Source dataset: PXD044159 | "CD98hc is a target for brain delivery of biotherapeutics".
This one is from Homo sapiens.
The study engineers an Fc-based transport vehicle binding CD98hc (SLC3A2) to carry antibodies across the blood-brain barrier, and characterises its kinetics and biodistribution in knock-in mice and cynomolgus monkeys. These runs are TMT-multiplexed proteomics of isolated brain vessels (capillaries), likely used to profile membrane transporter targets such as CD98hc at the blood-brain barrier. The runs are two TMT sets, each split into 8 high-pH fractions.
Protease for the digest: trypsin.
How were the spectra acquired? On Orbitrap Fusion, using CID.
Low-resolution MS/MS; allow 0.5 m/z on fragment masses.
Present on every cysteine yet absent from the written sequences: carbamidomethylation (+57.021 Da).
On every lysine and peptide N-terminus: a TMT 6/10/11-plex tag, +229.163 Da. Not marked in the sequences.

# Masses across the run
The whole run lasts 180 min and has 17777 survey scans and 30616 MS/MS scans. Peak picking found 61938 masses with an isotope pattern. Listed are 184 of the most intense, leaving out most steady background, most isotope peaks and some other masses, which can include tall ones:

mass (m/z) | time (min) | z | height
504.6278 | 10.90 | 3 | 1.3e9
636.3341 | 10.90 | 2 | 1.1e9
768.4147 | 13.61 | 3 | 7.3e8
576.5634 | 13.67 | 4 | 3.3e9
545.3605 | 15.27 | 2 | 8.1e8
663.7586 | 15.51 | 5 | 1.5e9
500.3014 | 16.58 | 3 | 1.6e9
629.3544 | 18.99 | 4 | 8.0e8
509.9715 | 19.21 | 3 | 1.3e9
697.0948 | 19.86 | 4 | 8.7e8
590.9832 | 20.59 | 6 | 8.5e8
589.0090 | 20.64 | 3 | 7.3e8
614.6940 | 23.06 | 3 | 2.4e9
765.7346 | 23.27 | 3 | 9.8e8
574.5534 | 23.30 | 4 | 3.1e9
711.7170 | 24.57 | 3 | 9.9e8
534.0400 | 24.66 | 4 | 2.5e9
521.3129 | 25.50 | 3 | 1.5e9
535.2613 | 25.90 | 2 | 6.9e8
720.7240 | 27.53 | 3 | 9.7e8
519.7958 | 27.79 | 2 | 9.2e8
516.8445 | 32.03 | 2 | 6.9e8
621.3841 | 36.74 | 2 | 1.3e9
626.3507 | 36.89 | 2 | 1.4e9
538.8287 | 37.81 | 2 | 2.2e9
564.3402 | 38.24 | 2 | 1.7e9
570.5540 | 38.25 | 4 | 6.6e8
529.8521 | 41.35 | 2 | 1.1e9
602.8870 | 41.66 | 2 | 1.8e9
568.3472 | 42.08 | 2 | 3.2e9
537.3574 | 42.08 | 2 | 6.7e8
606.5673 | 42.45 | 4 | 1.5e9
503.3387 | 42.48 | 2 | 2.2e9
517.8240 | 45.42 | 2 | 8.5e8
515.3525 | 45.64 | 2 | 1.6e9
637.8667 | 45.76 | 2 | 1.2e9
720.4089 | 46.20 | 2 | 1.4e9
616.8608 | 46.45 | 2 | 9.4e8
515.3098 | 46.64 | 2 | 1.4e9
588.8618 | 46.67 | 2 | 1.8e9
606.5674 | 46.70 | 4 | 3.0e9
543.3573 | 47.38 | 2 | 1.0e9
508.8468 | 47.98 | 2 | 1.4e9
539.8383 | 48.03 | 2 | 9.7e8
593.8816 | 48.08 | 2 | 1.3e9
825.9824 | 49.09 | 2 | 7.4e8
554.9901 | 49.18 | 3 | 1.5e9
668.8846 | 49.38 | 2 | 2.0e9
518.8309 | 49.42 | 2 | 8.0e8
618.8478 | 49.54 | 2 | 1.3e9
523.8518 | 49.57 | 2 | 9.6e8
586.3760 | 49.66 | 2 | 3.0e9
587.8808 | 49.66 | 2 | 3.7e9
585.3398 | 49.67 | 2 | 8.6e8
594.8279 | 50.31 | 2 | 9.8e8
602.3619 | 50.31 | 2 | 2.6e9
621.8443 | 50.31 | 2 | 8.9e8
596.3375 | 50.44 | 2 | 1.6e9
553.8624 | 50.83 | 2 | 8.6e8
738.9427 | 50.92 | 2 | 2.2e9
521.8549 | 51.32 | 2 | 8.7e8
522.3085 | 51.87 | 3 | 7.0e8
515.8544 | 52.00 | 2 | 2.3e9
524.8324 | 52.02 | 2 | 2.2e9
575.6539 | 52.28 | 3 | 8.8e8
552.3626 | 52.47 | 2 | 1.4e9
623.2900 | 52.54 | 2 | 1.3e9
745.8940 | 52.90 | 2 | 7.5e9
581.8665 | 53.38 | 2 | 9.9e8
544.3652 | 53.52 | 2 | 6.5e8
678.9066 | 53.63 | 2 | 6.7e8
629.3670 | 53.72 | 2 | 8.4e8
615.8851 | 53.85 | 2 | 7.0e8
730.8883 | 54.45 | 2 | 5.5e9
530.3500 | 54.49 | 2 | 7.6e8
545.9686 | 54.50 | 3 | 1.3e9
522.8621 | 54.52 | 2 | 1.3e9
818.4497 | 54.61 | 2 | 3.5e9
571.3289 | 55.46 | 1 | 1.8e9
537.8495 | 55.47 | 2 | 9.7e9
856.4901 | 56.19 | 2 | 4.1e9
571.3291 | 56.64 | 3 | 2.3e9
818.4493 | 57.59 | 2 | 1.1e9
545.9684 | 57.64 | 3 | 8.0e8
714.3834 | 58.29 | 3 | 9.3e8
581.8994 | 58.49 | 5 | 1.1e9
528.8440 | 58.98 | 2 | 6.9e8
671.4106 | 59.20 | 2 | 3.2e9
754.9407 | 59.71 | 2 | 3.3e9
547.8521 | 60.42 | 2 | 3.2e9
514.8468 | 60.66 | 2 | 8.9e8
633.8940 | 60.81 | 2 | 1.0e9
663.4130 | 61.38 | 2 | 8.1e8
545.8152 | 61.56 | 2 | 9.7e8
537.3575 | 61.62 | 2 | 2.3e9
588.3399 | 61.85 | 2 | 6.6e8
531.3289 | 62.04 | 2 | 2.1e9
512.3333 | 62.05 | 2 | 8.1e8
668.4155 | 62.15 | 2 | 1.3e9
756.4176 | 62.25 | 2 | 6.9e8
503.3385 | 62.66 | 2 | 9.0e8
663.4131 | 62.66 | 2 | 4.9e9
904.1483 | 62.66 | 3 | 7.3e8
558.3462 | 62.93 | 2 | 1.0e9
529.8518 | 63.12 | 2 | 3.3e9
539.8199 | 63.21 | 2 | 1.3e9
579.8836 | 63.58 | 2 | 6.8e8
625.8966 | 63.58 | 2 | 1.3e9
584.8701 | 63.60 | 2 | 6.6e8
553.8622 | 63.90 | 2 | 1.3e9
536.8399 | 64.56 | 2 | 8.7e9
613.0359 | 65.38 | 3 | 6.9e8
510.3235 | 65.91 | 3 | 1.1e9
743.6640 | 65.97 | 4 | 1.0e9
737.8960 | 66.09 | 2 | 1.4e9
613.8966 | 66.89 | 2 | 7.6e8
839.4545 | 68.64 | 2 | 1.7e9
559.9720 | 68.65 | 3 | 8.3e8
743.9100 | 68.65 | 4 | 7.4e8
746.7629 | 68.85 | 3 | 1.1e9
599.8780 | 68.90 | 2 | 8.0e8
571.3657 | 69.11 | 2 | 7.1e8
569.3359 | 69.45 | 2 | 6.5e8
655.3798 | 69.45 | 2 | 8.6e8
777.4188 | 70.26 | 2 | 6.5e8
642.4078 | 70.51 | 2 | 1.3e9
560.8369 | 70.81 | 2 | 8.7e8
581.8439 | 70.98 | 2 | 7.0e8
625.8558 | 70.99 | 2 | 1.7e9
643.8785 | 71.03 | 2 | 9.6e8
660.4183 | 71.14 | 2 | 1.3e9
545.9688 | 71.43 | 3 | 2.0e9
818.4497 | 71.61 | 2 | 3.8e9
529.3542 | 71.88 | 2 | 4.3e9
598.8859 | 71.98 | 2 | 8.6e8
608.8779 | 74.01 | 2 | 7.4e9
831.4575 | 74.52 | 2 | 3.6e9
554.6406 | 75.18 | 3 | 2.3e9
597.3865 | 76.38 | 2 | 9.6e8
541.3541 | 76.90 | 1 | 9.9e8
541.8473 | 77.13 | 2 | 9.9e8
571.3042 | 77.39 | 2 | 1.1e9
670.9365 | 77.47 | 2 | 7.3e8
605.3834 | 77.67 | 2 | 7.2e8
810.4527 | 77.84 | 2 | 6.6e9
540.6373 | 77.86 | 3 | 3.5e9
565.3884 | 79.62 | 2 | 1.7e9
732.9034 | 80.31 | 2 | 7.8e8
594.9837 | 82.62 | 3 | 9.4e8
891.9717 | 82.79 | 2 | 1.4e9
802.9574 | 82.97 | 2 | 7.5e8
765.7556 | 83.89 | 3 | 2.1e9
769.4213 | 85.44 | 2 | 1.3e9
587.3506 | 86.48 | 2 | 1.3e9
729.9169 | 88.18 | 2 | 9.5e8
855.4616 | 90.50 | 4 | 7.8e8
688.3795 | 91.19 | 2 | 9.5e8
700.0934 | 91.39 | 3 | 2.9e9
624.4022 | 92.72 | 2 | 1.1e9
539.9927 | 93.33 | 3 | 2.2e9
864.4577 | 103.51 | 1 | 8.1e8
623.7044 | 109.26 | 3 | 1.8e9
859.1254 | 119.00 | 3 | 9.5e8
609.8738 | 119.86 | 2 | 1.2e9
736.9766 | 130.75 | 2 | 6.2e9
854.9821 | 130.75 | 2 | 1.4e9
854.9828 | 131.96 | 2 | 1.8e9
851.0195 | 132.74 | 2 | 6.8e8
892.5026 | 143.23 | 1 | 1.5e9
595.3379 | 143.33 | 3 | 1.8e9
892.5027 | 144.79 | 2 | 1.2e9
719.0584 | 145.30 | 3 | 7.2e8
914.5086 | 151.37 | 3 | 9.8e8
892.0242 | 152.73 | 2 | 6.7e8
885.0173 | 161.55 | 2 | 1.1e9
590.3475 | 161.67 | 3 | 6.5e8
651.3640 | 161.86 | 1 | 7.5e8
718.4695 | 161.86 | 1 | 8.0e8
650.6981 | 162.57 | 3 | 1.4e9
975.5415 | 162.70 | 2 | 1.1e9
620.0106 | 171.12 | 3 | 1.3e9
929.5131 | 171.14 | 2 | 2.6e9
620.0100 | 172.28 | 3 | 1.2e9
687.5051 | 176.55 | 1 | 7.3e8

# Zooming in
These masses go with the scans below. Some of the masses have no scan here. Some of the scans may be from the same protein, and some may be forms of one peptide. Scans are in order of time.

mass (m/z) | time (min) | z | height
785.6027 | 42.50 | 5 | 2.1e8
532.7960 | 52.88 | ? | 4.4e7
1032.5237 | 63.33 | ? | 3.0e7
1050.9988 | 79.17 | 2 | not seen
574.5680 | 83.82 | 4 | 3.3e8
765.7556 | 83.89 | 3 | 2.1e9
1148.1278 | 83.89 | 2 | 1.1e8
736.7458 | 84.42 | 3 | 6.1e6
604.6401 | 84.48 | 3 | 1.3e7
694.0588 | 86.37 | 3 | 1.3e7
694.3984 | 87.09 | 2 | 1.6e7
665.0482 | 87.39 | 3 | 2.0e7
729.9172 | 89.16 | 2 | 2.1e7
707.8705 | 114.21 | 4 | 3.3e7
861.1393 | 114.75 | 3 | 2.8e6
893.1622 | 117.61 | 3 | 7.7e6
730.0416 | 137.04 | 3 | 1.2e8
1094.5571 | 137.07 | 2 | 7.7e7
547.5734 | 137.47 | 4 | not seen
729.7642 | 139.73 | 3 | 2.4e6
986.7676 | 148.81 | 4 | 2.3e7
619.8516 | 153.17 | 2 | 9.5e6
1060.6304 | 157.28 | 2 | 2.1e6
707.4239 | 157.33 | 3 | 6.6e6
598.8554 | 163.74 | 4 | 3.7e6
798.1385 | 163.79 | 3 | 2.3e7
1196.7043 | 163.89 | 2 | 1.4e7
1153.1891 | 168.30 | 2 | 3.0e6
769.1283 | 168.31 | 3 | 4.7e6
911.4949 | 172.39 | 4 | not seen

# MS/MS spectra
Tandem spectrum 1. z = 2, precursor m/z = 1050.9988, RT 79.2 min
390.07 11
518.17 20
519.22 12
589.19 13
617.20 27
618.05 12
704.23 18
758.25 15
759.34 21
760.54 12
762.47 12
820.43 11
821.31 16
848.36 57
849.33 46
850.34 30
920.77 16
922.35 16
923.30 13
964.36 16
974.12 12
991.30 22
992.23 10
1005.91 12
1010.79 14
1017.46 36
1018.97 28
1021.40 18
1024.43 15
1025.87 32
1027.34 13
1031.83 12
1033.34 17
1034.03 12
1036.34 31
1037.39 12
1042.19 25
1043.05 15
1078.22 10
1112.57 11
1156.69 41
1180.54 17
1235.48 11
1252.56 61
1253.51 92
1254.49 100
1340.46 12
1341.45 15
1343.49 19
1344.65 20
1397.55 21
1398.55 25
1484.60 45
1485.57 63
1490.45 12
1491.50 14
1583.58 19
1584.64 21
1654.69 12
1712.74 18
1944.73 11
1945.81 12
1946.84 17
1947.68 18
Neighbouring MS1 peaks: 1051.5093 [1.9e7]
Assignment: not identified

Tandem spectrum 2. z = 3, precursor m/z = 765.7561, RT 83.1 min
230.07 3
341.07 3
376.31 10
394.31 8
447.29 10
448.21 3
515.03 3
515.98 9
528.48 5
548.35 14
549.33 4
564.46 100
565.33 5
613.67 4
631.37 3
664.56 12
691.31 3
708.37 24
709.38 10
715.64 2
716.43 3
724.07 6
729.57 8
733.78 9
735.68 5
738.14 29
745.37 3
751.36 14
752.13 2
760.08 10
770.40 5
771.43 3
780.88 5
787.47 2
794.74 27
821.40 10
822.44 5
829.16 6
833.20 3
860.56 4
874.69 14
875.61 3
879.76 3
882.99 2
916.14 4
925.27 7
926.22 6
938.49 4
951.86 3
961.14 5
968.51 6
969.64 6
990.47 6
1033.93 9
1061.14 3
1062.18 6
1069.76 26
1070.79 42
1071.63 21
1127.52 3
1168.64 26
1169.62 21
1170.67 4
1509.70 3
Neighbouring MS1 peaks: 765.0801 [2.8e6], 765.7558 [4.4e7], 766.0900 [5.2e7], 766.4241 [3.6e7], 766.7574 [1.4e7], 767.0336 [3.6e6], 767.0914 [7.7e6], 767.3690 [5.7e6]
Assignment: SQSVRPGADVTFICTAK (high, 99%)
From: Basement membrane-specific heparan sulfate proteoglycan core protein (HSPG2, P98160)
Annotation: 376.31: y1, 447.29: y2, 548.35: y3, 708.37: y4, 821.40: y5, 968.51: y6, 1069.76: y7, 1168.64: y8, 833.20: y13++, 882.99: y14++, 631.37: b4, 787.47: b5, 394.31: b5++, 1127.52: b9, 564.46: b9++, 664.56: b11++, 738.14: b12++, 794.74: b13++, 874.69: b14++, 691.31: y4-NH3, 770.40: b5-NH3, 760.08: parent-H2O+++, 448.21: y2 iso1, 549.33: y3 iso1, 709.38: y4 iso1, 771.43: b5-NH3 iso1, 822.44: y5 iso1, 1169.62: y8 iso1

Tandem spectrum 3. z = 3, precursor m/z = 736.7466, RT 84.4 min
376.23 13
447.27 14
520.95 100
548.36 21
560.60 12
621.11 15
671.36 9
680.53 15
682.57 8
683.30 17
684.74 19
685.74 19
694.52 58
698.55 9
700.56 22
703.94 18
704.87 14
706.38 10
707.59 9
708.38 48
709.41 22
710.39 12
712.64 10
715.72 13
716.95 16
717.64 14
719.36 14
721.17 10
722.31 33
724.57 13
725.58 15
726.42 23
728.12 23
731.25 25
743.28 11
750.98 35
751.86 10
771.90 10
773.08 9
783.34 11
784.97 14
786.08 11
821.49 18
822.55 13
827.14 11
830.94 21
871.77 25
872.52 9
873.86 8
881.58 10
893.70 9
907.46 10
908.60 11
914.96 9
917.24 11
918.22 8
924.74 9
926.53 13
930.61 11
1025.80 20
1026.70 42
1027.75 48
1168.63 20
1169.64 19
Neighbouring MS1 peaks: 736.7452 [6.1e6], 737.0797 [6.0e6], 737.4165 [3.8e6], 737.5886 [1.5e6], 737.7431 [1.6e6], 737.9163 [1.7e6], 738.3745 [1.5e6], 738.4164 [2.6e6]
Against scan 2, the neutral mass is about 87.03 Da lighter. The peaks in common include that scan's y1, y2, y3, y4, y5 and y8. Shifted by that mass, divided by the ion's charge: scan 2's b9++ to 520.95 (b8++ here), b11++ to 621.11 (b10++ here), b12++ to 694.52 (b11++ here), b13++ to 750.98 (b12++ here), b14++ to 830.94 (b13++ here).
Assignment: QSVRPGADVTFICTAK (high, 99%)
From: Basement membrane-specific heparan sulfate proteoglycan core protein (HSPG2, P98160)
Annotation: 376.23: y1, 447.27: y2, 548.36: y3, 708.38: y4, 821.49: y5, 1168.63: y8, 706.38: y11++, 520.95: b8++, 621.11: b10++, 694.52: b11++, 750.98: b12++, 830.94: b13++, 881.58: b14++, 917.24: b15++ or y15-H2O++, 709.41: y4 iso1

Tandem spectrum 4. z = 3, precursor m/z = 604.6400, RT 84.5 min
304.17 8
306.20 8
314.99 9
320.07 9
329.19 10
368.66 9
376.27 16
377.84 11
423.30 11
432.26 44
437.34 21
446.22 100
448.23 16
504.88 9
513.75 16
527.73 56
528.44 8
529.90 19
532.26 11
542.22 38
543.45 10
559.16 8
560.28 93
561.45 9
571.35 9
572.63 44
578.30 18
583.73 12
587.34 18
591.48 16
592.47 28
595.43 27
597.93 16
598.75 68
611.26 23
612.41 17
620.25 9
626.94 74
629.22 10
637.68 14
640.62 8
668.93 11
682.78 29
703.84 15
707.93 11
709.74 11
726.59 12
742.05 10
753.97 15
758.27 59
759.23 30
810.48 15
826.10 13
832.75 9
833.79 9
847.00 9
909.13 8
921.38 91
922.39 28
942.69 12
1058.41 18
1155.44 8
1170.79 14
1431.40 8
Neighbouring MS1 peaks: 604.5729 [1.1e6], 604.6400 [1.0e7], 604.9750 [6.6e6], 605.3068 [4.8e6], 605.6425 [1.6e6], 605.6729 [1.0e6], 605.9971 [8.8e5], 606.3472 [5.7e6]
Assignment: VSGSPPHYFYWSR (high, 99%)
From: Basement membrane-specific heparan sulfate proteoglycan core protein (HSPG2, P98160)
Annotation: 448.23: y3, 611.26: y4, 306.20: y4++, 758.27: y5, 921.38: y6, 1058.41: y7, 529.90: y7++, 1155.44: y8, 578.30: y8++, 626.94: y9++, 329.19: b1, 560.28: b4, 377.84: b6++, 446.22: b7++, 527.73: b8++, 682.78: b10++, 542.22: b4-H2O, 368.66: b6-H2O++, 437.34: b7-H2O++, 592.47: b9-H2O++, 810.48: b12-H2O++, 532.26: a4, 598.75: parent-H2O+++, 561.45: b4 iso1, 759.23: y5 iso1, 922.39: y6 iso1

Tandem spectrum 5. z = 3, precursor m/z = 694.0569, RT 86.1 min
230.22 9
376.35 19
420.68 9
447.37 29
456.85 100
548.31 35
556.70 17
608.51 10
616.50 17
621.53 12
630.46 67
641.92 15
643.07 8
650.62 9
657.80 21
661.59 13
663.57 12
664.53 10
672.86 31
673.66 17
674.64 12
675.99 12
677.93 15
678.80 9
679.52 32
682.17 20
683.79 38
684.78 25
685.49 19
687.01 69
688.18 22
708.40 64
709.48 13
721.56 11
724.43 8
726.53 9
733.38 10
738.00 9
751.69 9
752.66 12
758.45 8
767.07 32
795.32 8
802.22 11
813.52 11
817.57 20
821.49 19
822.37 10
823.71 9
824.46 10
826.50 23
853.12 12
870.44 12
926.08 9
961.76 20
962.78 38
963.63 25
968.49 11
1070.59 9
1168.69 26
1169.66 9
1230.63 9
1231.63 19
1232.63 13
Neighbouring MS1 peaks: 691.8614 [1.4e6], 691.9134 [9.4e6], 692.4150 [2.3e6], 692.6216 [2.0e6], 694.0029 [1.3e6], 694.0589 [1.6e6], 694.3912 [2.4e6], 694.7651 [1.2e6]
Relative to scan 3, the neutral mass is about 128.07 Da lighter. Shared peaks include scan 3's y1, y2, y3, y4, y5 and y8. Shifted by that mass, divided by the ion's charge: scan 3's b8++ to 456.85 (b7++ here), b11++ to 630.46 (b10++ here), b12++ to 687.01 (b11++ here), b13++ to 767.07 (b12++ here), b14++ to 817.57 (b13++ here).
Assignment: SVRPGADVTFICTAK (high, 99%)
From: Basement membrane-specific heparan sulfate proteoglycan core protein (HSPG2, P98160)
Annotation: 376.35: y1, 447.37: y2, 548.31: y3, 708.40: y4, 821.49: y5, 968.49: y6, 1168.69: y8, 726.53: b5, 456.85: b7++, 630.46: b10++, 687.01: b11++, 767.07: b12++, 817.57: b13++, 853.12: b14++, 621.53: b10-H2O++, 677.93: y10++ or b11-H2O++, 822.37: y5 iso1, 1169.66: y8 iso1

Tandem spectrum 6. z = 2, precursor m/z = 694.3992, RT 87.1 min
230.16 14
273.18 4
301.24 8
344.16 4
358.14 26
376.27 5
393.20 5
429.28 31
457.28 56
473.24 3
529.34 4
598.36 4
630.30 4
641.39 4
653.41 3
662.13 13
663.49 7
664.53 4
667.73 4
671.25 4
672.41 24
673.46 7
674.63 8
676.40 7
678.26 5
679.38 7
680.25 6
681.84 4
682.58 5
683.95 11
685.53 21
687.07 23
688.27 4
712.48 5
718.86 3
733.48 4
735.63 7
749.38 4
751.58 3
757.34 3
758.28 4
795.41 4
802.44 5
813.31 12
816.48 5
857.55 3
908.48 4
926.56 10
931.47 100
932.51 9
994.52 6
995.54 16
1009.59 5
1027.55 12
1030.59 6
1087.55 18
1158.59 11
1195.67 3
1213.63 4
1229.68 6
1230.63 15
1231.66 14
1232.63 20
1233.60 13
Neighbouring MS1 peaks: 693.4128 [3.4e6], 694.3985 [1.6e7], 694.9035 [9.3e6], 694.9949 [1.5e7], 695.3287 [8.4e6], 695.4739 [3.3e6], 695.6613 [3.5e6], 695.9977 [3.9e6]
Assignment: AGVPSATITWR (high, 99%)
From: Basement membrane-specific heparan sulfate proteoglycan core protein (HSPG2, P98160)
Annotation: 676.40: y5, 931.47: y8, 1030.59: y9, 1087.55: y10, 301.24: b1, 358.14: b2, 457.28: b3, 641.39: b5, 712.48: b6, 813.31: b7, 926.56: b8, 1027.55: b9, 1213.63: b10, 344.16: y2-NH3, 816.48: y7-H2O, 795.41: b7-H2O, 908.48: b8-H2O, 1009.59: b9-H2O, 1195.67: b10-H2O, 273.18: a1, 429.28: a3, 685.53: parent-H2O++, 932.51: y8 iso1

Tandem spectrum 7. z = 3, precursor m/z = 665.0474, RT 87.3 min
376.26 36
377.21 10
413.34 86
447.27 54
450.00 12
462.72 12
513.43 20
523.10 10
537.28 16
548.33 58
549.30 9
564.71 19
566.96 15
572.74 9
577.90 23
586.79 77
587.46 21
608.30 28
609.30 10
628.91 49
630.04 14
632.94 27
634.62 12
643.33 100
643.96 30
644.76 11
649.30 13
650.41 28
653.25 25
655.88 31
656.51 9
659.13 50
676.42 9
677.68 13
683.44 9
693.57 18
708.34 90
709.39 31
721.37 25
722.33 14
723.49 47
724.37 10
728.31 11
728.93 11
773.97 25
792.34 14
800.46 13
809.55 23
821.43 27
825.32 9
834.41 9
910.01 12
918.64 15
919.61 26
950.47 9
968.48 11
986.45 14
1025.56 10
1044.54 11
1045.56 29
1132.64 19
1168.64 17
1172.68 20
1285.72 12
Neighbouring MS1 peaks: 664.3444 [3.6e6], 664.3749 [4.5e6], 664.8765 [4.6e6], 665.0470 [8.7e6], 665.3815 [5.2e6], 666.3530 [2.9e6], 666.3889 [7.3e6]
Against scan 5, the neutral mass is about 87.03 Da lighter. Shared peaks include scan 5's y1, y2, y3, y4, y5, y6 and y8. Shifted by that mass, divided by the ion's charge: that scan's b7++ to 413.34 (b6++ here), b10++ to 586.79 (b9++ here), b11++ to 643.33 (b10++ here), b12++ to 723.49 (b11++ here), b13++ to 773.97 (b12++ here).
Assignment: VRPGADVTFICTAK (high, 99%)
From: Basement membrane-specific heparan sulfate proteoglycan core protein (HSPG2, P98160)
Annotation: 376.26: y1, 447.27: y2, 548.33: y3, 708.34: y4, 821.43: y5, 968.48: y6, 1168.64: y8, 413.34: b6++, 462.72: b7++, 1025.56: b8, 513.43: b8++, 1172.68: b9, 586.79: b9++, 1285.72: b10, 643.33: b10++, 723.49: b11++, 773.97: b12++, 809.55: b13++, 950.47: y6-H2O, 577.90: b9-H2O++, 800.46: b13-H2O++, 659.13: parent-H2O+++, 377.21: y1 iso1, 549.30: y3 iso1, 709.39: y4 iso1

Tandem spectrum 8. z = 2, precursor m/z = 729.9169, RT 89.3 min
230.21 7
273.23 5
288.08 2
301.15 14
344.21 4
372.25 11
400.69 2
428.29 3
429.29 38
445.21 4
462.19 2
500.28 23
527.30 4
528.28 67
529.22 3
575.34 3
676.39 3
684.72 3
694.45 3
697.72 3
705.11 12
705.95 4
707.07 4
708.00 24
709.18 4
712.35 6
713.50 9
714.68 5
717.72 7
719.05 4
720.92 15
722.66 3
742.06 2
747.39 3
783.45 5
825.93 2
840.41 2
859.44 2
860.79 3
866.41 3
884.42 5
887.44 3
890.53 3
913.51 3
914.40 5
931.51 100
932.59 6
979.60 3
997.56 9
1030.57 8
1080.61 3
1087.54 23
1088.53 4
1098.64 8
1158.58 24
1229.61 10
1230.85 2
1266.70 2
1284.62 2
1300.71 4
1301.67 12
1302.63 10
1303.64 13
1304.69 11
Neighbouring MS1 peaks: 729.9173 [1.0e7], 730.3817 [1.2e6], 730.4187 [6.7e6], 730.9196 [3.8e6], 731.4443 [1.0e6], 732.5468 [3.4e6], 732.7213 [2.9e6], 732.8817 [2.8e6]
Relative to scan 6, the neutral mass is about 71.04 Da heavier. Shared peaks include scan 6's b1, y5, y8, y9 and y10. Shifted by that mass: scan 6's b2 to 429.29 (b3 here), b3 to 528.28 (b4 here), b5 to 712.35 (b6 here), b6 to 783.45 (b7 here), b7 to 884.42 (b8 here).
Assignment: AAGVPSATITWR (high, 99%)
From: Basement membrane-specific heparan sulfate proteoglycan core protein (HSPG2, P98160)
Annotation: 462.19: y3, 575.34: y4, 676.39: y5, 747.39: y6, 931.51: y8, 1030.57: y9, 1087.54: y10, 1158.58: y11, 301.15: b1, 372.25: b2, 429.29: b3, 528.28: b4, 712.35: b6, 783.45: b7, 884.42: b8, 997.56: b9, 1098.64: b10, 1284.62: b11, 445.21: y3-NH3, 913.51: y8-H2O, 914.40: y8-NH3, 694.45: b6-H2O, 866.41: b8-H2O, 979.60: b9-H2O, 1080.61: b10-H2O, 1266.70: b11-H2O, 273.23: a1, 500.28: a4, 720.92: parent-H2O++, 529.22: b4 iso1, 932.59: y8 iso1, 1088.53: y10 iso1

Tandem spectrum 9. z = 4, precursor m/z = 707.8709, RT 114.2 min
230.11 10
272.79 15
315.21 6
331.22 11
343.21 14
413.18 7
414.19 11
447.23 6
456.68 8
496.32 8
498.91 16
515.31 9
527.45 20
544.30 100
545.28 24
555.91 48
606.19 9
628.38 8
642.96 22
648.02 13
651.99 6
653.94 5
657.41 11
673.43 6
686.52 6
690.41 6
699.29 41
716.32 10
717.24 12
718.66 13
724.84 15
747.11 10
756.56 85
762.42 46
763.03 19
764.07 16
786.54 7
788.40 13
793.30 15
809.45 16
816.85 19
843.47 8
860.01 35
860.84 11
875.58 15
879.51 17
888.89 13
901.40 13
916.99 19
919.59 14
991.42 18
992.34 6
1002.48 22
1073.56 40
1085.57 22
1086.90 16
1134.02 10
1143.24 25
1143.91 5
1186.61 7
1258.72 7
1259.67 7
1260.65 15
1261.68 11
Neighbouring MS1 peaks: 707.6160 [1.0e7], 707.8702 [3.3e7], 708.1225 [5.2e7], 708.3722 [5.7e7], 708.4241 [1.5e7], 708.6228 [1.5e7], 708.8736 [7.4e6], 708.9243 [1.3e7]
Assignment: CSATGSPTPTLEWTGGPGGQLPAK (fairly high, 90%)
From: Basement membrane-specific heparan sulfate proteoglycan core protein (HSPG2, P98160)
Annotation: 447.23: y2, 544.30: y3, 272.79: y3++, 657.41: y4, 498.91: y8++, 555.91: y10++, 699.29: y12++, 919.59: y16++, 793.30: b6, 991.42: b8, 651.99: b11++, 716.32: b12++, 809.45: b13++, 860.01: b14++, 888.89: b15++, 916.99: b16++, 1086.90: b20++, 1143.24: b21++, 690.41: y12-H2O++, 879.51: b15-H2O++, 1134.02: b21-H2O++, 527.45: y9++ or y3-NH3, 545.28: y3 iso1, 992.34: b8 iso1

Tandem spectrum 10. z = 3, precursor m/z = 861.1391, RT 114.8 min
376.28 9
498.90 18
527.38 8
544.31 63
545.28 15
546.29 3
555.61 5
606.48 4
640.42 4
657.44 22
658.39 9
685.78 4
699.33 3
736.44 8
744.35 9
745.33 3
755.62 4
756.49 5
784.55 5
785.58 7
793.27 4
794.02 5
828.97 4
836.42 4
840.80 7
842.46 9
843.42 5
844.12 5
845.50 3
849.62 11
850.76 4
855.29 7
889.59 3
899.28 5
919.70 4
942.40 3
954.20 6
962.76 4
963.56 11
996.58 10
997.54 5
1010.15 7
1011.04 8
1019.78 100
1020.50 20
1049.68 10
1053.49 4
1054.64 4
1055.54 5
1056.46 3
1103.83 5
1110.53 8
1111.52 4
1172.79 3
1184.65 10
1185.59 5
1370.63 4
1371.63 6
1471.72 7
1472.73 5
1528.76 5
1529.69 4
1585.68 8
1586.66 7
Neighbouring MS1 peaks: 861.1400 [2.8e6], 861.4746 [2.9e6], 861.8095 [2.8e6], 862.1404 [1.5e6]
Against scan 9, this peptide measures about 247.06 Da lighter. Recurring here: scan 9's y3, y4, y8++, y12++ and y16++. Shifted by that mass, divided by the ion's charge: scan 9's b8 to 744.35 (b6 here), b13++ to 685.78 (b11++ here), b14++ to 736.44 (b12++ here), b16++ to 793.27 (b14++ here), b21++ to 1019.78 (b19++ here).
Assignment: ATGSPTPTLEWTGGPGGQLPAK (high, 99%)
From: Basement membrane-specific heparan sulfate proteoglycan core protein (HSPG2, P98160)
Annotation: 376.28: y1, 544.31: y3, 657.44: y4, 785.58: y5, 842.46: y6, 996.58: y8, 498.90: y8++, 1110.53: y10, 606.48: y11++, 699.33: y12++, 919.70: y16++, 744.35: b6, 942.40: b8, 1055.54: b9, 1184.65: b10, 1370.63: b11, 685.78: b11++, 1471.72: b12, 736.44: b12++, 1528.76: b13, 1585.68: b14, 793.27: b14++, 1019.78: b19++, 640.42: y4-NH3, 545.28: y3 iso1, 658.39: y4 iso1, 745.33: b6 iso1, 843.42: y6 iso1, 997.54: y8 iso1, 1056.46: b9 iso1, 1111.52: y10 iso1, 1185.59: b10 iso1, 1472.73: b12 iso1, 1529.69: b13 iso1, 1586.66: b14 iso1

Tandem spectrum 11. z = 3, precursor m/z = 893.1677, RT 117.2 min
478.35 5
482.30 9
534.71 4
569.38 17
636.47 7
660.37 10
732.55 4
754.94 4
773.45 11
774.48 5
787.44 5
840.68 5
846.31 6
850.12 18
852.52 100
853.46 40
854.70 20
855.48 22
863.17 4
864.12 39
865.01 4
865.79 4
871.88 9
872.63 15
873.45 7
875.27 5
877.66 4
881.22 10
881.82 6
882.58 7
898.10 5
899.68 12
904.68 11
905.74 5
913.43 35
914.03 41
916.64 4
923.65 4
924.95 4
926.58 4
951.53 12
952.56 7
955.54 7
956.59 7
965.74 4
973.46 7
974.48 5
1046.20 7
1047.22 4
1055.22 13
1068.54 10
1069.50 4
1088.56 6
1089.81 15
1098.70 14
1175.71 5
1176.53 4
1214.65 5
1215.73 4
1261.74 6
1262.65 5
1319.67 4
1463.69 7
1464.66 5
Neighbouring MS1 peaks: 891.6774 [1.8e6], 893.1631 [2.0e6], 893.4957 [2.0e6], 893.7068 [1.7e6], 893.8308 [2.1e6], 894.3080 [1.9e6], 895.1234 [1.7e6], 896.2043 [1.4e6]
Assignment: ETSLIVTIQGSGSSHVPSVSPPIR (fairly high, 90%)
From: Basement membrane-specific heparan sulfate proteoglycan core protein (HSPG2, P98160)
Annotation: 482.30: y4, 569.38: y5, 852.52: y8, 951.53: y9, 1088.56: y10, 1175.71: y11, 1319.67: y13, 1463.69: y15, 732.55: y15++, 773.45: b5, 872.63: b6, 1214.65: b9, 864.12: b15++, 913.43: b16++, 1055.22: b19++, 1098.70: b20++, 955.54: b7-H2O, 904.68: b16-H2O++, 1089.81: b20-H2O++, 660.37: b4 or y13++, 774.48: b5 iso1, 853.46: y8 iso1, 873.45: b6 iso1, 952.56: y9 iso1, 1176.53: y11 iso1, 1215.73: b9 iso1, 1464.66: y15 iso1

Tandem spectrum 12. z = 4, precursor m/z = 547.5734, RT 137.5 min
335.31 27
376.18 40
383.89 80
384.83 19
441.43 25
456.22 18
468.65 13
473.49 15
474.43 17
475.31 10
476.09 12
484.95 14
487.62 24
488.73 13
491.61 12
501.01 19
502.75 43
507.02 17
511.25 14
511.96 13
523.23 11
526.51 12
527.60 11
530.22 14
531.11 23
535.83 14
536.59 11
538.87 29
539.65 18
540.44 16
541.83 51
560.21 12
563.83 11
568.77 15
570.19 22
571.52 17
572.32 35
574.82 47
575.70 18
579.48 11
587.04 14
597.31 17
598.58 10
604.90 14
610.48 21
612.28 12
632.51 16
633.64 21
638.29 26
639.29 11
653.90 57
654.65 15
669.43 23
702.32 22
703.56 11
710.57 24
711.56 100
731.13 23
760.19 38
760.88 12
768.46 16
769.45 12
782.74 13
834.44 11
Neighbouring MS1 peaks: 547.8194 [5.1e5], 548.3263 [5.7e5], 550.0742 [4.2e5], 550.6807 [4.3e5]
Assignment: IQVVVLSASDASPPPVK plus a sodium ion in place of a proton (+21.982 Da), site not determined (fairly high, 90%)
From: Basement membrane-specific heparan sulfate proteoglycan core protein (HSPG2, P98160)
Annotation: 376.18: y1, 475.31: y2, 572.32: y3, 383.89: y5++, 574.82: y9++, 610.48: y10++, 653.90: y11++, 710.57: y12++, 768.46: b5, 563.83: b9++, 632.51: b10++, 711.56: b12++, 669.43: y4 or b4, 760.19: y13++ or b13++

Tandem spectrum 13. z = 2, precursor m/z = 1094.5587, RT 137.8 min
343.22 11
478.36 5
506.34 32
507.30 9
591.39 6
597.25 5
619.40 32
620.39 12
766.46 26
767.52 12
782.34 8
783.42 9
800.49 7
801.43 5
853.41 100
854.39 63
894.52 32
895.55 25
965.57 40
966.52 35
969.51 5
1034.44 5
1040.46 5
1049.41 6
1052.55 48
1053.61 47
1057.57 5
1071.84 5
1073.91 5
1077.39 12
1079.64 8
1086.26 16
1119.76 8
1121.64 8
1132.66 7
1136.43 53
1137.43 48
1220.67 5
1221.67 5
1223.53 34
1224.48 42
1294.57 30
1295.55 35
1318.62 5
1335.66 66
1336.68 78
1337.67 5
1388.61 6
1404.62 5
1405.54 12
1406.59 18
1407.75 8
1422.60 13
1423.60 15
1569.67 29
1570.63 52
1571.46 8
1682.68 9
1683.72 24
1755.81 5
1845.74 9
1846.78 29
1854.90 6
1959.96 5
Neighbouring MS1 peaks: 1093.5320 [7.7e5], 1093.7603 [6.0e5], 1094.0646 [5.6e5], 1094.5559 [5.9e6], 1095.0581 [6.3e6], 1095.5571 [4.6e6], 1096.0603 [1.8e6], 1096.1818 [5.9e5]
Assignment: LYIFQASPADAGQYVCR (high, 99%)
From: Basement membrane-specific heparan sulfate proteoglycan core protein (HSPG2, P98160)
Annotation: 597.25: y4, 782.34: y6, 853.41: y7, 1136.43: y10, 1223.53: y11, 1294.57: y12, 1422.60: y13, 1569.67: y14, 1682.68: y15, 1845.74: y16, 343.22: b1, 506.34: b2, 619.40: b3, 766.46: b4, 894.52: b5, 965.57: b6, 1052.55: b7, 1220.67: b9, 1335.66: b10, 1406.59: b11, 1404.62: y13-H2O, 1405.54: y13-NH3, 1034.44: b7-H2O, 1132.66: b8-NH3, 1318.62: b10-NH3, 1388.61: b11-H2O, 478.36: a2, 591.39: a3, 1121.64: a8, 507.30: b2 iso1, 620.39: b3 iso1, 767.52: b4 iso1, 854.39: y7 iso1, 1137.43: y10 iso1, 1221.67: b9 iso1, 1407.75: b11 iso1

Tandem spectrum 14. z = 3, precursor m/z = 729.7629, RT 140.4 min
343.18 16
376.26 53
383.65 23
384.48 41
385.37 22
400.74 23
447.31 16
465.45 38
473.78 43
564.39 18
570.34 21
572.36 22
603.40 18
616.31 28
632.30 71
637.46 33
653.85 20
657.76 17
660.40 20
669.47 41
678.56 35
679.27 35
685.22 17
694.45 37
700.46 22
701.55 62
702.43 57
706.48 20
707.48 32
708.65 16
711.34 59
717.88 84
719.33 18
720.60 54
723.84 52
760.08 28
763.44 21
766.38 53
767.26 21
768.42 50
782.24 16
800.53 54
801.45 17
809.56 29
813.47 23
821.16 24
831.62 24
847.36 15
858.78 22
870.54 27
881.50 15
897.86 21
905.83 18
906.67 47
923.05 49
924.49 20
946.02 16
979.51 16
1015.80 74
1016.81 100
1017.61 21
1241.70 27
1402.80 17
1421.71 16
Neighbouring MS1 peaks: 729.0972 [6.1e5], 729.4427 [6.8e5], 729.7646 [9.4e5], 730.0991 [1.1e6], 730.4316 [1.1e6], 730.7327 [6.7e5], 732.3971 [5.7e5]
Same neutral mass as scan 12, in a different charge state, but 3 min later. Recurring here: scan 12's b5, b10++, b12++, y1, y3 and y11++.
Assignment: IQVVVLSASDASPPPVK, carrying a sodium ion in place of a proton (+21.982 Da) at an undetermined site (fairly high, 90%)
From: Basement membrane-specific heparan sulfate proteoglycan core protein (HSPG2, P98160)
Annotation: 376.26: y1, 572.36: y3, 766.38: y5, 924.49: y7, 653.85: y11++, 809.56: y14++, 923.05: y16++, 343.18: b1, 570.34: b3, 768.42: b5, 881.50: b6, 632.30: b10++, 1421.71: b12, 711.34: b12++, 906.67: b16++, 669.47: y4 or b4, 760.08: y13++ or b13++, 723.84: parent-H2O+++, 767.26: y5 iso1

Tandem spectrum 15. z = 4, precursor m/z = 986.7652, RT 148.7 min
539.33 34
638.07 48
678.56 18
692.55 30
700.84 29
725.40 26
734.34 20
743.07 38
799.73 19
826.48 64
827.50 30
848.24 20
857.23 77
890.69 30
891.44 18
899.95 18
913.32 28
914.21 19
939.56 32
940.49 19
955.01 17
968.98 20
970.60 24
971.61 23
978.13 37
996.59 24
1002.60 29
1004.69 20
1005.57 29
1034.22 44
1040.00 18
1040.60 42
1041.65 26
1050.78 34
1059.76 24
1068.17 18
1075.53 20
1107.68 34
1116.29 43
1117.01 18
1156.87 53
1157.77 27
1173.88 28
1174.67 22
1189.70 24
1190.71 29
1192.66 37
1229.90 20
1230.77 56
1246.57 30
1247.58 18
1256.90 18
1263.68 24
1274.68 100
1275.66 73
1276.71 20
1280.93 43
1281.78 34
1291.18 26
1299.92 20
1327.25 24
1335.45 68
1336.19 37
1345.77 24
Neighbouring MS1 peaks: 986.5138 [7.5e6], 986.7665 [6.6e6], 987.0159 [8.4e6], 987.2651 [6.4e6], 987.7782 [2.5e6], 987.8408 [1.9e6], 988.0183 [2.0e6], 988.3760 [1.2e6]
Assignment: IESSSASLAN[+0.9840]GHTLDLNCLVASQAPHTITWYK (medium, 70%) / IESSSASLANGHTLDLN[+0.9840]CLVASQAPHTITWYK (very low, 15%) / IESSSASLANGHTLDLNCLVASQAPHTITWYK via the M+1 peak (very low, 10%)
From: Basement membrane-specific heparan sulfate proteoglycan core protein (HSPG2, P98160)
Annotation, assuming the first: 539.33: y2, 725.40: y3, 826.48: y4, 939.56: y5, 1040.60: y6, 1274.68: y8, 638.07: y8++, 1345.77: y9, 1059.76: y16++, 1116.29: y17++, 1173.88: y18++, 1280.93: y20++, 891.44: b7, 1004.69: b8, 1075.53: b9, 1190.71: b10, 1107.68: b19++, 1192.66: b21++, 1291.18: b23-H2O++, 1002.60: y15++ or b27+++, 827.50: y4 iso1, 940.49: y5 iso1, 1041.65: y6 iso1, 1275.66: y8 iso1

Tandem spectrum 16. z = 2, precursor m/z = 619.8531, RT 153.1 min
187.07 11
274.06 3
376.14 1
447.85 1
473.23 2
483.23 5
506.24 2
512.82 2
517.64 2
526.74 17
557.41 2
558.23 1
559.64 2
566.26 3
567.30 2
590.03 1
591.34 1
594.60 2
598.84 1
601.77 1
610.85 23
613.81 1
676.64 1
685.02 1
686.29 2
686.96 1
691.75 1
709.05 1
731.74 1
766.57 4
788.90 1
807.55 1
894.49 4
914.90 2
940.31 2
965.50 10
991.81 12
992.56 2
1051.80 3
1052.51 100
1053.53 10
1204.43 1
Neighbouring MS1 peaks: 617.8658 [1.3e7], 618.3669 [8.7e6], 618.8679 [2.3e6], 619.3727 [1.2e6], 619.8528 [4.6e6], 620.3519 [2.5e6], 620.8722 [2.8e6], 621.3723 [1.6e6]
Compared with scan 13, this peptide measures about 949.41 Da lighter. Recurring here: scan 13's b2, b4, b5, b6 and b7. Shifted by that mass: scan 13's y10 to 187.07 (y2 here), y11 to 274.06 (y3 here).
Assignment: LYIFQASPA (high, 99%)
From: Basement membrane-specific heparan sulfate proteoglycan core protein (HSPG2, P98160)
Annotation: 187.07: y2, 274.06: y3, 506.24: b2, 766.57: b4, 894.49: b5, 965.50: b6, 1052.51: b7, 610.85: parent-H2O++, 1053.53: b7 iso1

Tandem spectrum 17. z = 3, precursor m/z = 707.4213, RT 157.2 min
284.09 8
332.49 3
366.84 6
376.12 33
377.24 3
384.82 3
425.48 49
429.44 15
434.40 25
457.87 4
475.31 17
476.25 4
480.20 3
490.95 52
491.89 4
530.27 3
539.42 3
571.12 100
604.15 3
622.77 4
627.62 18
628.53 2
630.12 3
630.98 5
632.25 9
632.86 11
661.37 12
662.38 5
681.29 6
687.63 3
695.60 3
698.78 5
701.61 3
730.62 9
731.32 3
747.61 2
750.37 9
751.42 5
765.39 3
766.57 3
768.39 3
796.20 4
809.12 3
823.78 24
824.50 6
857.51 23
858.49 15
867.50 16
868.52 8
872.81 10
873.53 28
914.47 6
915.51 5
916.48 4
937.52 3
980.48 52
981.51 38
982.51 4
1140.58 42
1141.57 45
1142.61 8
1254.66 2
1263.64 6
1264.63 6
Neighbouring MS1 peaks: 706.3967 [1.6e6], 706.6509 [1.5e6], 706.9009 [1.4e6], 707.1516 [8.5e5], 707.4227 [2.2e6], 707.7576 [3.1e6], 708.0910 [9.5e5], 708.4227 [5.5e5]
Assignment: GPPTVSVLPEGPVWVK (high, 99%)
From: Basement membrane-specific heparan sulfate proteoglycan core protein (HSPG2, P98160)
Annotation: 376.12: y1, 475.31: y2, 661.37: y3, 857.51: y5, 429.44: y5++, 914.47: y6, 457.87: y6++, 1140.58: y8, 571.12: y8++, 627.62: y9++, 681.29: b5, 768.39: b6, 867.50: b7, 434.40: b7++, 980.48: b8, 490.95: b8++, 539.42: b9++, 1263.64: b11, 632.86: b11++, 730.62: b13++, 823.78: b14++, 872.81: b15++, 750.37: b6-H2O, 530.27: b9-H2O++, 377.24: y1 iso1, 476.25: y2 iso1, 662.38: y3 iso1, 751.42: b6-H2O iso1, 858.49: y5 iso1, 868.52: b7 iso1, 981.51: b8 iso1

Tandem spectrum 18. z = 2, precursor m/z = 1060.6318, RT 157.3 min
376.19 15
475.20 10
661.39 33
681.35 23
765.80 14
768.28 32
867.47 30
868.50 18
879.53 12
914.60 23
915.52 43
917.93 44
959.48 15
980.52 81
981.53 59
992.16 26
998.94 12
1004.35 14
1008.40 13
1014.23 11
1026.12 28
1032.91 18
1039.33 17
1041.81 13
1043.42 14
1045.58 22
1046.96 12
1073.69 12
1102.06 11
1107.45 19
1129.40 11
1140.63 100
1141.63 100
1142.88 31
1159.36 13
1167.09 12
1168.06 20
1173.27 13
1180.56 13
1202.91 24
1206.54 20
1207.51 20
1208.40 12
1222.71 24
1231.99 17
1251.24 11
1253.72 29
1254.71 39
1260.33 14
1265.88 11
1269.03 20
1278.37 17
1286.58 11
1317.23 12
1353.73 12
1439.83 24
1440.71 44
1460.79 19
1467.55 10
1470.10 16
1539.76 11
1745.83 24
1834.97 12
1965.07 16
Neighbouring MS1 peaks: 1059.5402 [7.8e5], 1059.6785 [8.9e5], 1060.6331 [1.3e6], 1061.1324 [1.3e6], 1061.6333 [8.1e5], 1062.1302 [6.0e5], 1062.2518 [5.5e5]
The same neutral mass as scan 17, at another charge and at about the same time. The peaks in common include that scan's b6, b7, b8, y1, y2, y3, y6 and y8.
Assignment: GPPTVSVLPEGPVWVK (high, 99%)
From: Basement membrane-specific heparan sulfate proteoglycan core protein (HSPG2, P98160)
Annotation: 376.19: y1, 475.20: y2, 661.39: y3, 914.60: y6, 1043.42: y7, 1140.63: y8, 1253.72: y9, 1439.83: y11, 917.93: y15++, 681.35: b5, 768.28: b6, 867.47: b7, 980.52: b8, 1206.54: b10, 868.50: b7 iso1, 981.53: b8 iso1

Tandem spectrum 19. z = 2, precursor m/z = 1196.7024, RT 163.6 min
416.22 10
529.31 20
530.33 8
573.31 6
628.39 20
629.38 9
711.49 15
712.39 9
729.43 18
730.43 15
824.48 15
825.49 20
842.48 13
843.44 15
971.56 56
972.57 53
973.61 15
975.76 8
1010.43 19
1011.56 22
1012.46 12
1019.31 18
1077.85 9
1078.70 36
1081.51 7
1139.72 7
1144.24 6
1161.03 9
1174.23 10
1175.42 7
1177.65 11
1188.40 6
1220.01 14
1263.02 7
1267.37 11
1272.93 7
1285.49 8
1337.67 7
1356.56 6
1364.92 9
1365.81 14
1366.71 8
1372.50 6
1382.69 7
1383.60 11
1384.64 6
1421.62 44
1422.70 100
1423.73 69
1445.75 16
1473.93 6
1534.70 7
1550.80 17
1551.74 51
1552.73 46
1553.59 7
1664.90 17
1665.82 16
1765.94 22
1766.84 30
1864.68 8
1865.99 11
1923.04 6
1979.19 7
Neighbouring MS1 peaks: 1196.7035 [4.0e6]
Assignment: SVLVTIEPAGSVPALGVTPTVR (fairly high, 90%)
From: Basement membrane-specific heparan sulfate proteoglycan core protein (HSPG2, P98160)
Annotation: 573.31: y5, 1010.43: y10, 1421.62: y15, 1550.80: y16, 416.22: b2, 529.31: b3, 628.39: b4, 971.56: b7, 1139.72: b9, 1382.69: b12, 711.49: b5-H2O or y15++, 729.43: y7 or b5, 824.48: b6-H2O or y8-H2O, 825.49: y8-NH3 or b6-NH3, 842.48: y8 or b6, 530.33: b3 iso1, 629.38: b4 iso1

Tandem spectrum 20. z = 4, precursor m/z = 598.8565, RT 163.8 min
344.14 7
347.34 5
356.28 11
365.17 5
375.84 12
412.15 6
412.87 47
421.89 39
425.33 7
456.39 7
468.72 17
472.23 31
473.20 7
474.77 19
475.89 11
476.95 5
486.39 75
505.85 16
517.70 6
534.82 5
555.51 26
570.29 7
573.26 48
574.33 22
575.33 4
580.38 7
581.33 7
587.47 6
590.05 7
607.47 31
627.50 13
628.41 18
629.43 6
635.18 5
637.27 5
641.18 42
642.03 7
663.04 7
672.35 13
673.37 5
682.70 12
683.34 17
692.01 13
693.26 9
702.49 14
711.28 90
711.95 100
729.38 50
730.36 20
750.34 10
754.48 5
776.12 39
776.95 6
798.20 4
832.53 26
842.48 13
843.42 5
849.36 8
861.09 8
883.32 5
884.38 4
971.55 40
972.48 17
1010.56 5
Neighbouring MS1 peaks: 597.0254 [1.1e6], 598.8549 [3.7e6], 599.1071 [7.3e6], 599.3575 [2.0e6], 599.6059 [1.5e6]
Same neutral mass as scan 19, at another charge and at about the same time. Shared peaks include that scan's b4, b7, y5 and y10.
Assignment: SVLVTIEPAGSVPALGVTPTVR (high, 99%)
From: Basement membrane-specific heparan sulfate proteoglycan core protein (HSPG2, P98160)
Annotation: 472.23: y4, 573.26: y5, 672.35: y6, 1010.56: y10, 505.85: y10++, 555.51: y11++, 627.50: y13++, 663.04: y14++, 711.28: y15++, 628.41: b4, 971.55: b7, 486.39: b7++, 692.01: b12++, 861.09: b16++, 702.49: y15-H2O++, 421.89: y8++ or b6++, 729.38: y7 or b5, 776.12: y16++ or b14++, 832.53: y17++ or b15++, 842.48: y8 or b6, 473.20: y4 iso1, 574.33: y5 iso1, 629.43: b4 iso1, 673.37: y6 iso1, 972.48: b7 iso1

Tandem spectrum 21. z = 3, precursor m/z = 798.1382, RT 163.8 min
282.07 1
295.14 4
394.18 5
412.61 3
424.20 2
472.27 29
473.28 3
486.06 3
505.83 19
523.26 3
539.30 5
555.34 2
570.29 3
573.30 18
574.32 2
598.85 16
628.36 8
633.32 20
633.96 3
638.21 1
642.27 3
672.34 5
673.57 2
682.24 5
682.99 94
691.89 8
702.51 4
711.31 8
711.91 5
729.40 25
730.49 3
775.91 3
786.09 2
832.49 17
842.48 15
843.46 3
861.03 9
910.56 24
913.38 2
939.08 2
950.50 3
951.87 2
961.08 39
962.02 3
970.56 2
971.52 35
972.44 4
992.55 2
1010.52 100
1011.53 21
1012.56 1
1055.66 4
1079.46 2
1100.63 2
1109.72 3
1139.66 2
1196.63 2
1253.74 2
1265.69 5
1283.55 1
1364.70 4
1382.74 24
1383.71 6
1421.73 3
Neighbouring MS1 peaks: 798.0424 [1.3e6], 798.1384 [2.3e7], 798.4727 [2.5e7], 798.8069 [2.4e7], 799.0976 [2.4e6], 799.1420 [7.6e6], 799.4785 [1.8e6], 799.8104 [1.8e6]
Same neutral mass as scan 19, in a different charge state and at about the same time. Recurring here: scan 19's b4, b7, b9, b12, y5, y10 and y15.
Assignment: SVLVTIEPAGSVPALGVTPTVR (high, 99%)
From: Basement membrane-specific heparan sulfate proteoglycan core protein (HSPG2, P98160)
Annotation: 472.27: y4, 573.30: y5, 672.34: y6, 913.38: y9, 1010.52: y10, 505.83: y10++, 598.85: y12++, 1253.74: y13, 1421.73: y15, 628.36: b4, 971.52: b7, 1139.66: b9, 642.27: b11++, 1382.74: b12, 691.89: b12++, 861.03: b16++, 910.56: b17++, 961.08: b18++, 992.55: y10-H2O, 702.51: y15-H2O++, 1265.69: b11-H2O, 633.32: b11-H2O++, 1364.70: b12-H2O, 682.99: b12-H2O++, 1100.63: b21-H2O++, 711.31: y15++ or y7-H2O, 729.40: y7 or b5, 832.49: y17++ or b15++, 842.48: y8 or b6, 473.28: y4 iso1, 574.32: y5 iso1, 972.44: b7 iso1, 1011.53: y10 iso1, 1383.71: b12 iso1

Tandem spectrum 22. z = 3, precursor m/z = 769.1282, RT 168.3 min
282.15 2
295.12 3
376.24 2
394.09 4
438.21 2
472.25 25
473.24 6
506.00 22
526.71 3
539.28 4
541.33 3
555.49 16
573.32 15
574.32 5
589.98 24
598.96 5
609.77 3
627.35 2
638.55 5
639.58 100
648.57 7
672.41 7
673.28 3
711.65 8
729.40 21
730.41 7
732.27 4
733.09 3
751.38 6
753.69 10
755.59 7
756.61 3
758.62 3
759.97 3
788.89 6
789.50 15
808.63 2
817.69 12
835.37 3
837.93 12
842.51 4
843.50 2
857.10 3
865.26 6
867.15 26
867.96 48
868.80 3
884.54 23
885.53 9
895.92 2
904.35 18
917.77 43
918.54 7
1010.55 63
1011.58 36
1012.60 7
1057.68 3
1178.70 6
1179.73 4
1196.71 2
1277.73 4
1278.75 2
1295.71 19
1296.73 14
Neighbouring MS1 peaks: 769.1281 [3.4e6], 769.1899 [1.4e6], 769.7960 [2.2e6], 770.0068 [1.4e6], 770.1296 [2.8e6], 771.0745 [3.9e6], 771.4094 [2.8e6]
Relative to scan 19, this peptide measures about 87.03 Da lighter. Recurring here: scan 19's y5 and y10. Shifted by that mass: scan 19's b4 to 541.33 (b3 here), b7 to 884.54 (b6 here), b12 to 1295.71 (b11 here).
Assignment: VLVTIEPAGSVPALGVTPTVR (high, 99%)
From: Basement membrane-specific heparan sulfate proteoglycan core protein (HSPG2, P98160)
Annotation: 472.25: y4, 573.32: y5, 672.41: y6, 729.40: y7, 842.51: y8, 1010.55: y10, 506.00: y10++, 555.49: y11++, 627.35: y13++, 711.65: y15++, 541.33: b3, 755.59: b5, 884.54: b6, 1295.71: b11, 817.69: b15++, 867.15: b16++, 917.77: b17++, 1277.73: b11-H2O, 639.58: b11-H2O++, 589.98: b10-H2O++ or y12-H2O++, 473.24: y4 iso1, 574.32: y5 iso1, 673.28: y6 iso1, 730.41: y7 iso1, 756.61: b5 iso1, 843.50: y8 iso1, 885.53: b6 iso1, 1011.58: y10 iso1, 1278.75: b11-H2O iso1, 1296.73: b11 iso1

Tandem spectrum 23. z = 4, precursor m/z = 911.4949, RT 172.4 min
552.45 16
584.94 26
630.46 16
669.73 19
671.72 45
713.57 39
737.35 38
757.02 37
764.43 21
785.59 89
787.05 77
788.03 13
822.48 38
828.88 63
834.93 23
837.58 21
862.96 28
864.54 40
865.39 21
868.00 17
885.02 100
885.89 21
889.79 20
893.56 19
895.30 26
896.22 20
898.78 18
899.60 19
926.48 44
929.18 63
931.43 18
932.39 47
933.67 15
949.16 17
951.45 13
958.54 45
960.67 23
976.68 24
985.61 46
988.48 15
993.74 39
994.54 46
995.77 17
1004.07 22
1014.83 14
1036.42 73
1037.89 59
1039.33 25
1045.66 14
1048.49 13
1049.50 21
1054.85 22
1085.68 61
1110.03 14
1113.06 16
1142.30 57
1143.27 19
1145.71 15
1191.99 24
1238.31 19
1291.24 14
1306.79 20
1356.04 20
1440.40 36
Assignment: VM[+15.9949]GSSGPLEASVLVTIEASGSSAVHVPAPGGAPPIR (fairly high, 90%)
From: Basement membrane-specific heparan sulfate proteoglycan core protein (HSPG2, P98160)
Annotation: 932.39: y10, 584.94: y12++, 713.57: y15++, 757.02: y16++, 785.59: y17++, 828.88: y18++, 864.54: y19++, 929.18: y20++, 985.61: y21++, 1036.42: y22++, 1085.68: y23++, 1142.30: y24++, 1191.99: y25++, 1110.03: b21++, 1238.31: b24++, 1306.79: b25++, 764.43: y8 or b6, 1037.89: b19++ or y33+++, 1440.40: y30++ or b28++

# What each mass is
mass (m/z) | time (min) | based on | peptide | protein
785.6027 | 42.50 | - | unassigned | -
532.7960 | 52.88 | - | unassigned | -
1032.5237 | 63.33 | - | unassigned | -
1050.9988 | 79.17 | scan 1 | unassigned | -
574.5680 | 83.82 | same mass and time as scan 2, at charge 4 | SQSVRPGADVTFICTAK | HSPG2
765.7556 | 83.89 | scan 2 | SQSVRPGADVTFICTAK | HSPG2
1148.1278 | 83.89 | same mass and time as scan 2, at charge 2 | SQSVRPGADVTFICTAK | HSPG2
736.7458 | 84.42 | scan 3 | QSVRPGADVTFICTAK | HSPG2
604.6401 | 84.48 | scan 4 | VSGSPPHYFYWSR | HSPG2
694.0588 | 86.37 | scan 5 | SVRPGADVTFICTAK | HSPG2
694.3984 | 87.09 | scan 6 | AGVPSATITWR | HSPG2
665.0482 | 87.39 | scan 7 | VRPGADVTFICTAK | HSPG2
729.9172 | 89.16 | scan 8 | AAGVPSATITWR | HSPG2
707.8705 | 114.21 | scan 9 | CSATGSPTPTLEWTGGPGGQLPAK | HSPG2
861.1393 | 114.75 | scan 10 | ATGSPTPTLEWTGGPGGQLPAK | HSPG2
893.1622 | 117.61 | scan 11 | ETSLIVTIQGSGSSHVPSVSPPIR | HSPG2
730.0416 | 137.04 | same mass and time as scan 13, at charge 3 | LYIFQASPADAGQYVCR | HSPG2
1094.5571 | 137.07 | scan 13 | LYIFQASPADAGQYVCR | HSPG2
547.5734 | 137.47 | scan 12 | IQVVVLSASDASPPPVK with a sodium ion in place of a proton (+21.982 Da) (unlocalised) | HSPG2
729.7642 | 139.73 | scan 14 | IQVVVLSASDASPPPVK and a sodium ion in place of a proton (+21.982 Da), position not fixed by the fragments | HSPG2
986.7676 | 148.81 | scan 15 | IESSSASLAN[+0.9840]GHTLDLNCLVASQAPHTITWYK (modification uncertain) | HSPG2
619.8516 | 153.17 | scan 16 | LYIFQASPA | HSPG2
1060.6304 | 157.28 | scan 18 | GPPTVSVLPEGPVWVK | HSPG2
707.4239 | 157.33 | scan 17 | GPPTVSVLPEGPVWVK | HSPG2
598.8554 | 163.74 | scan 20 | SVLVTIEPAGSVPALGVTPTVR | HSPG2
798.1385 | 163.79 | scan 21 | SVLVTIEPAGSVPALGVTPTVR | HSPG2
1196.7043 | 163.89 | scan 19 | SVLVTIEPAGSVPALGVTPTVR | HSPG2
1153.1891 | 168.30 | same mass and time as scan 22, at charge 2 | VLVTIEPAGSVPALGVTPTVR | HSPG2
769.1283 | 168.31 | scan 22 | VLVTIEPAGSVPALGVTPTVR | HSPG2
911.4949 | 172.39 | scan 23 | VM[+15.9949]GSSGPLEASVLVTIEASGSSAVHVPAPGGAPPIR | HSPG2

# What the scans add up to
- Scans 2, 3, 4, 5, 6, 7, 8, 9, 10, 11, 12, 13, 14, 15, 16, 17, 18, 19, 20, 21, 22 and 23: 18 peptides of Basement membrane-specific heparan sulfate proteoglycan core protein (HSPG2, P98160). These scans cover residues 1700-1712, 1780-1796, 1887-1910, 1979-1990, 2038-2054, 2296-2312, 2419-2440, 2538-2569, 2610-2633, 2795-2830 and 3110-3125 of its 4391 residues.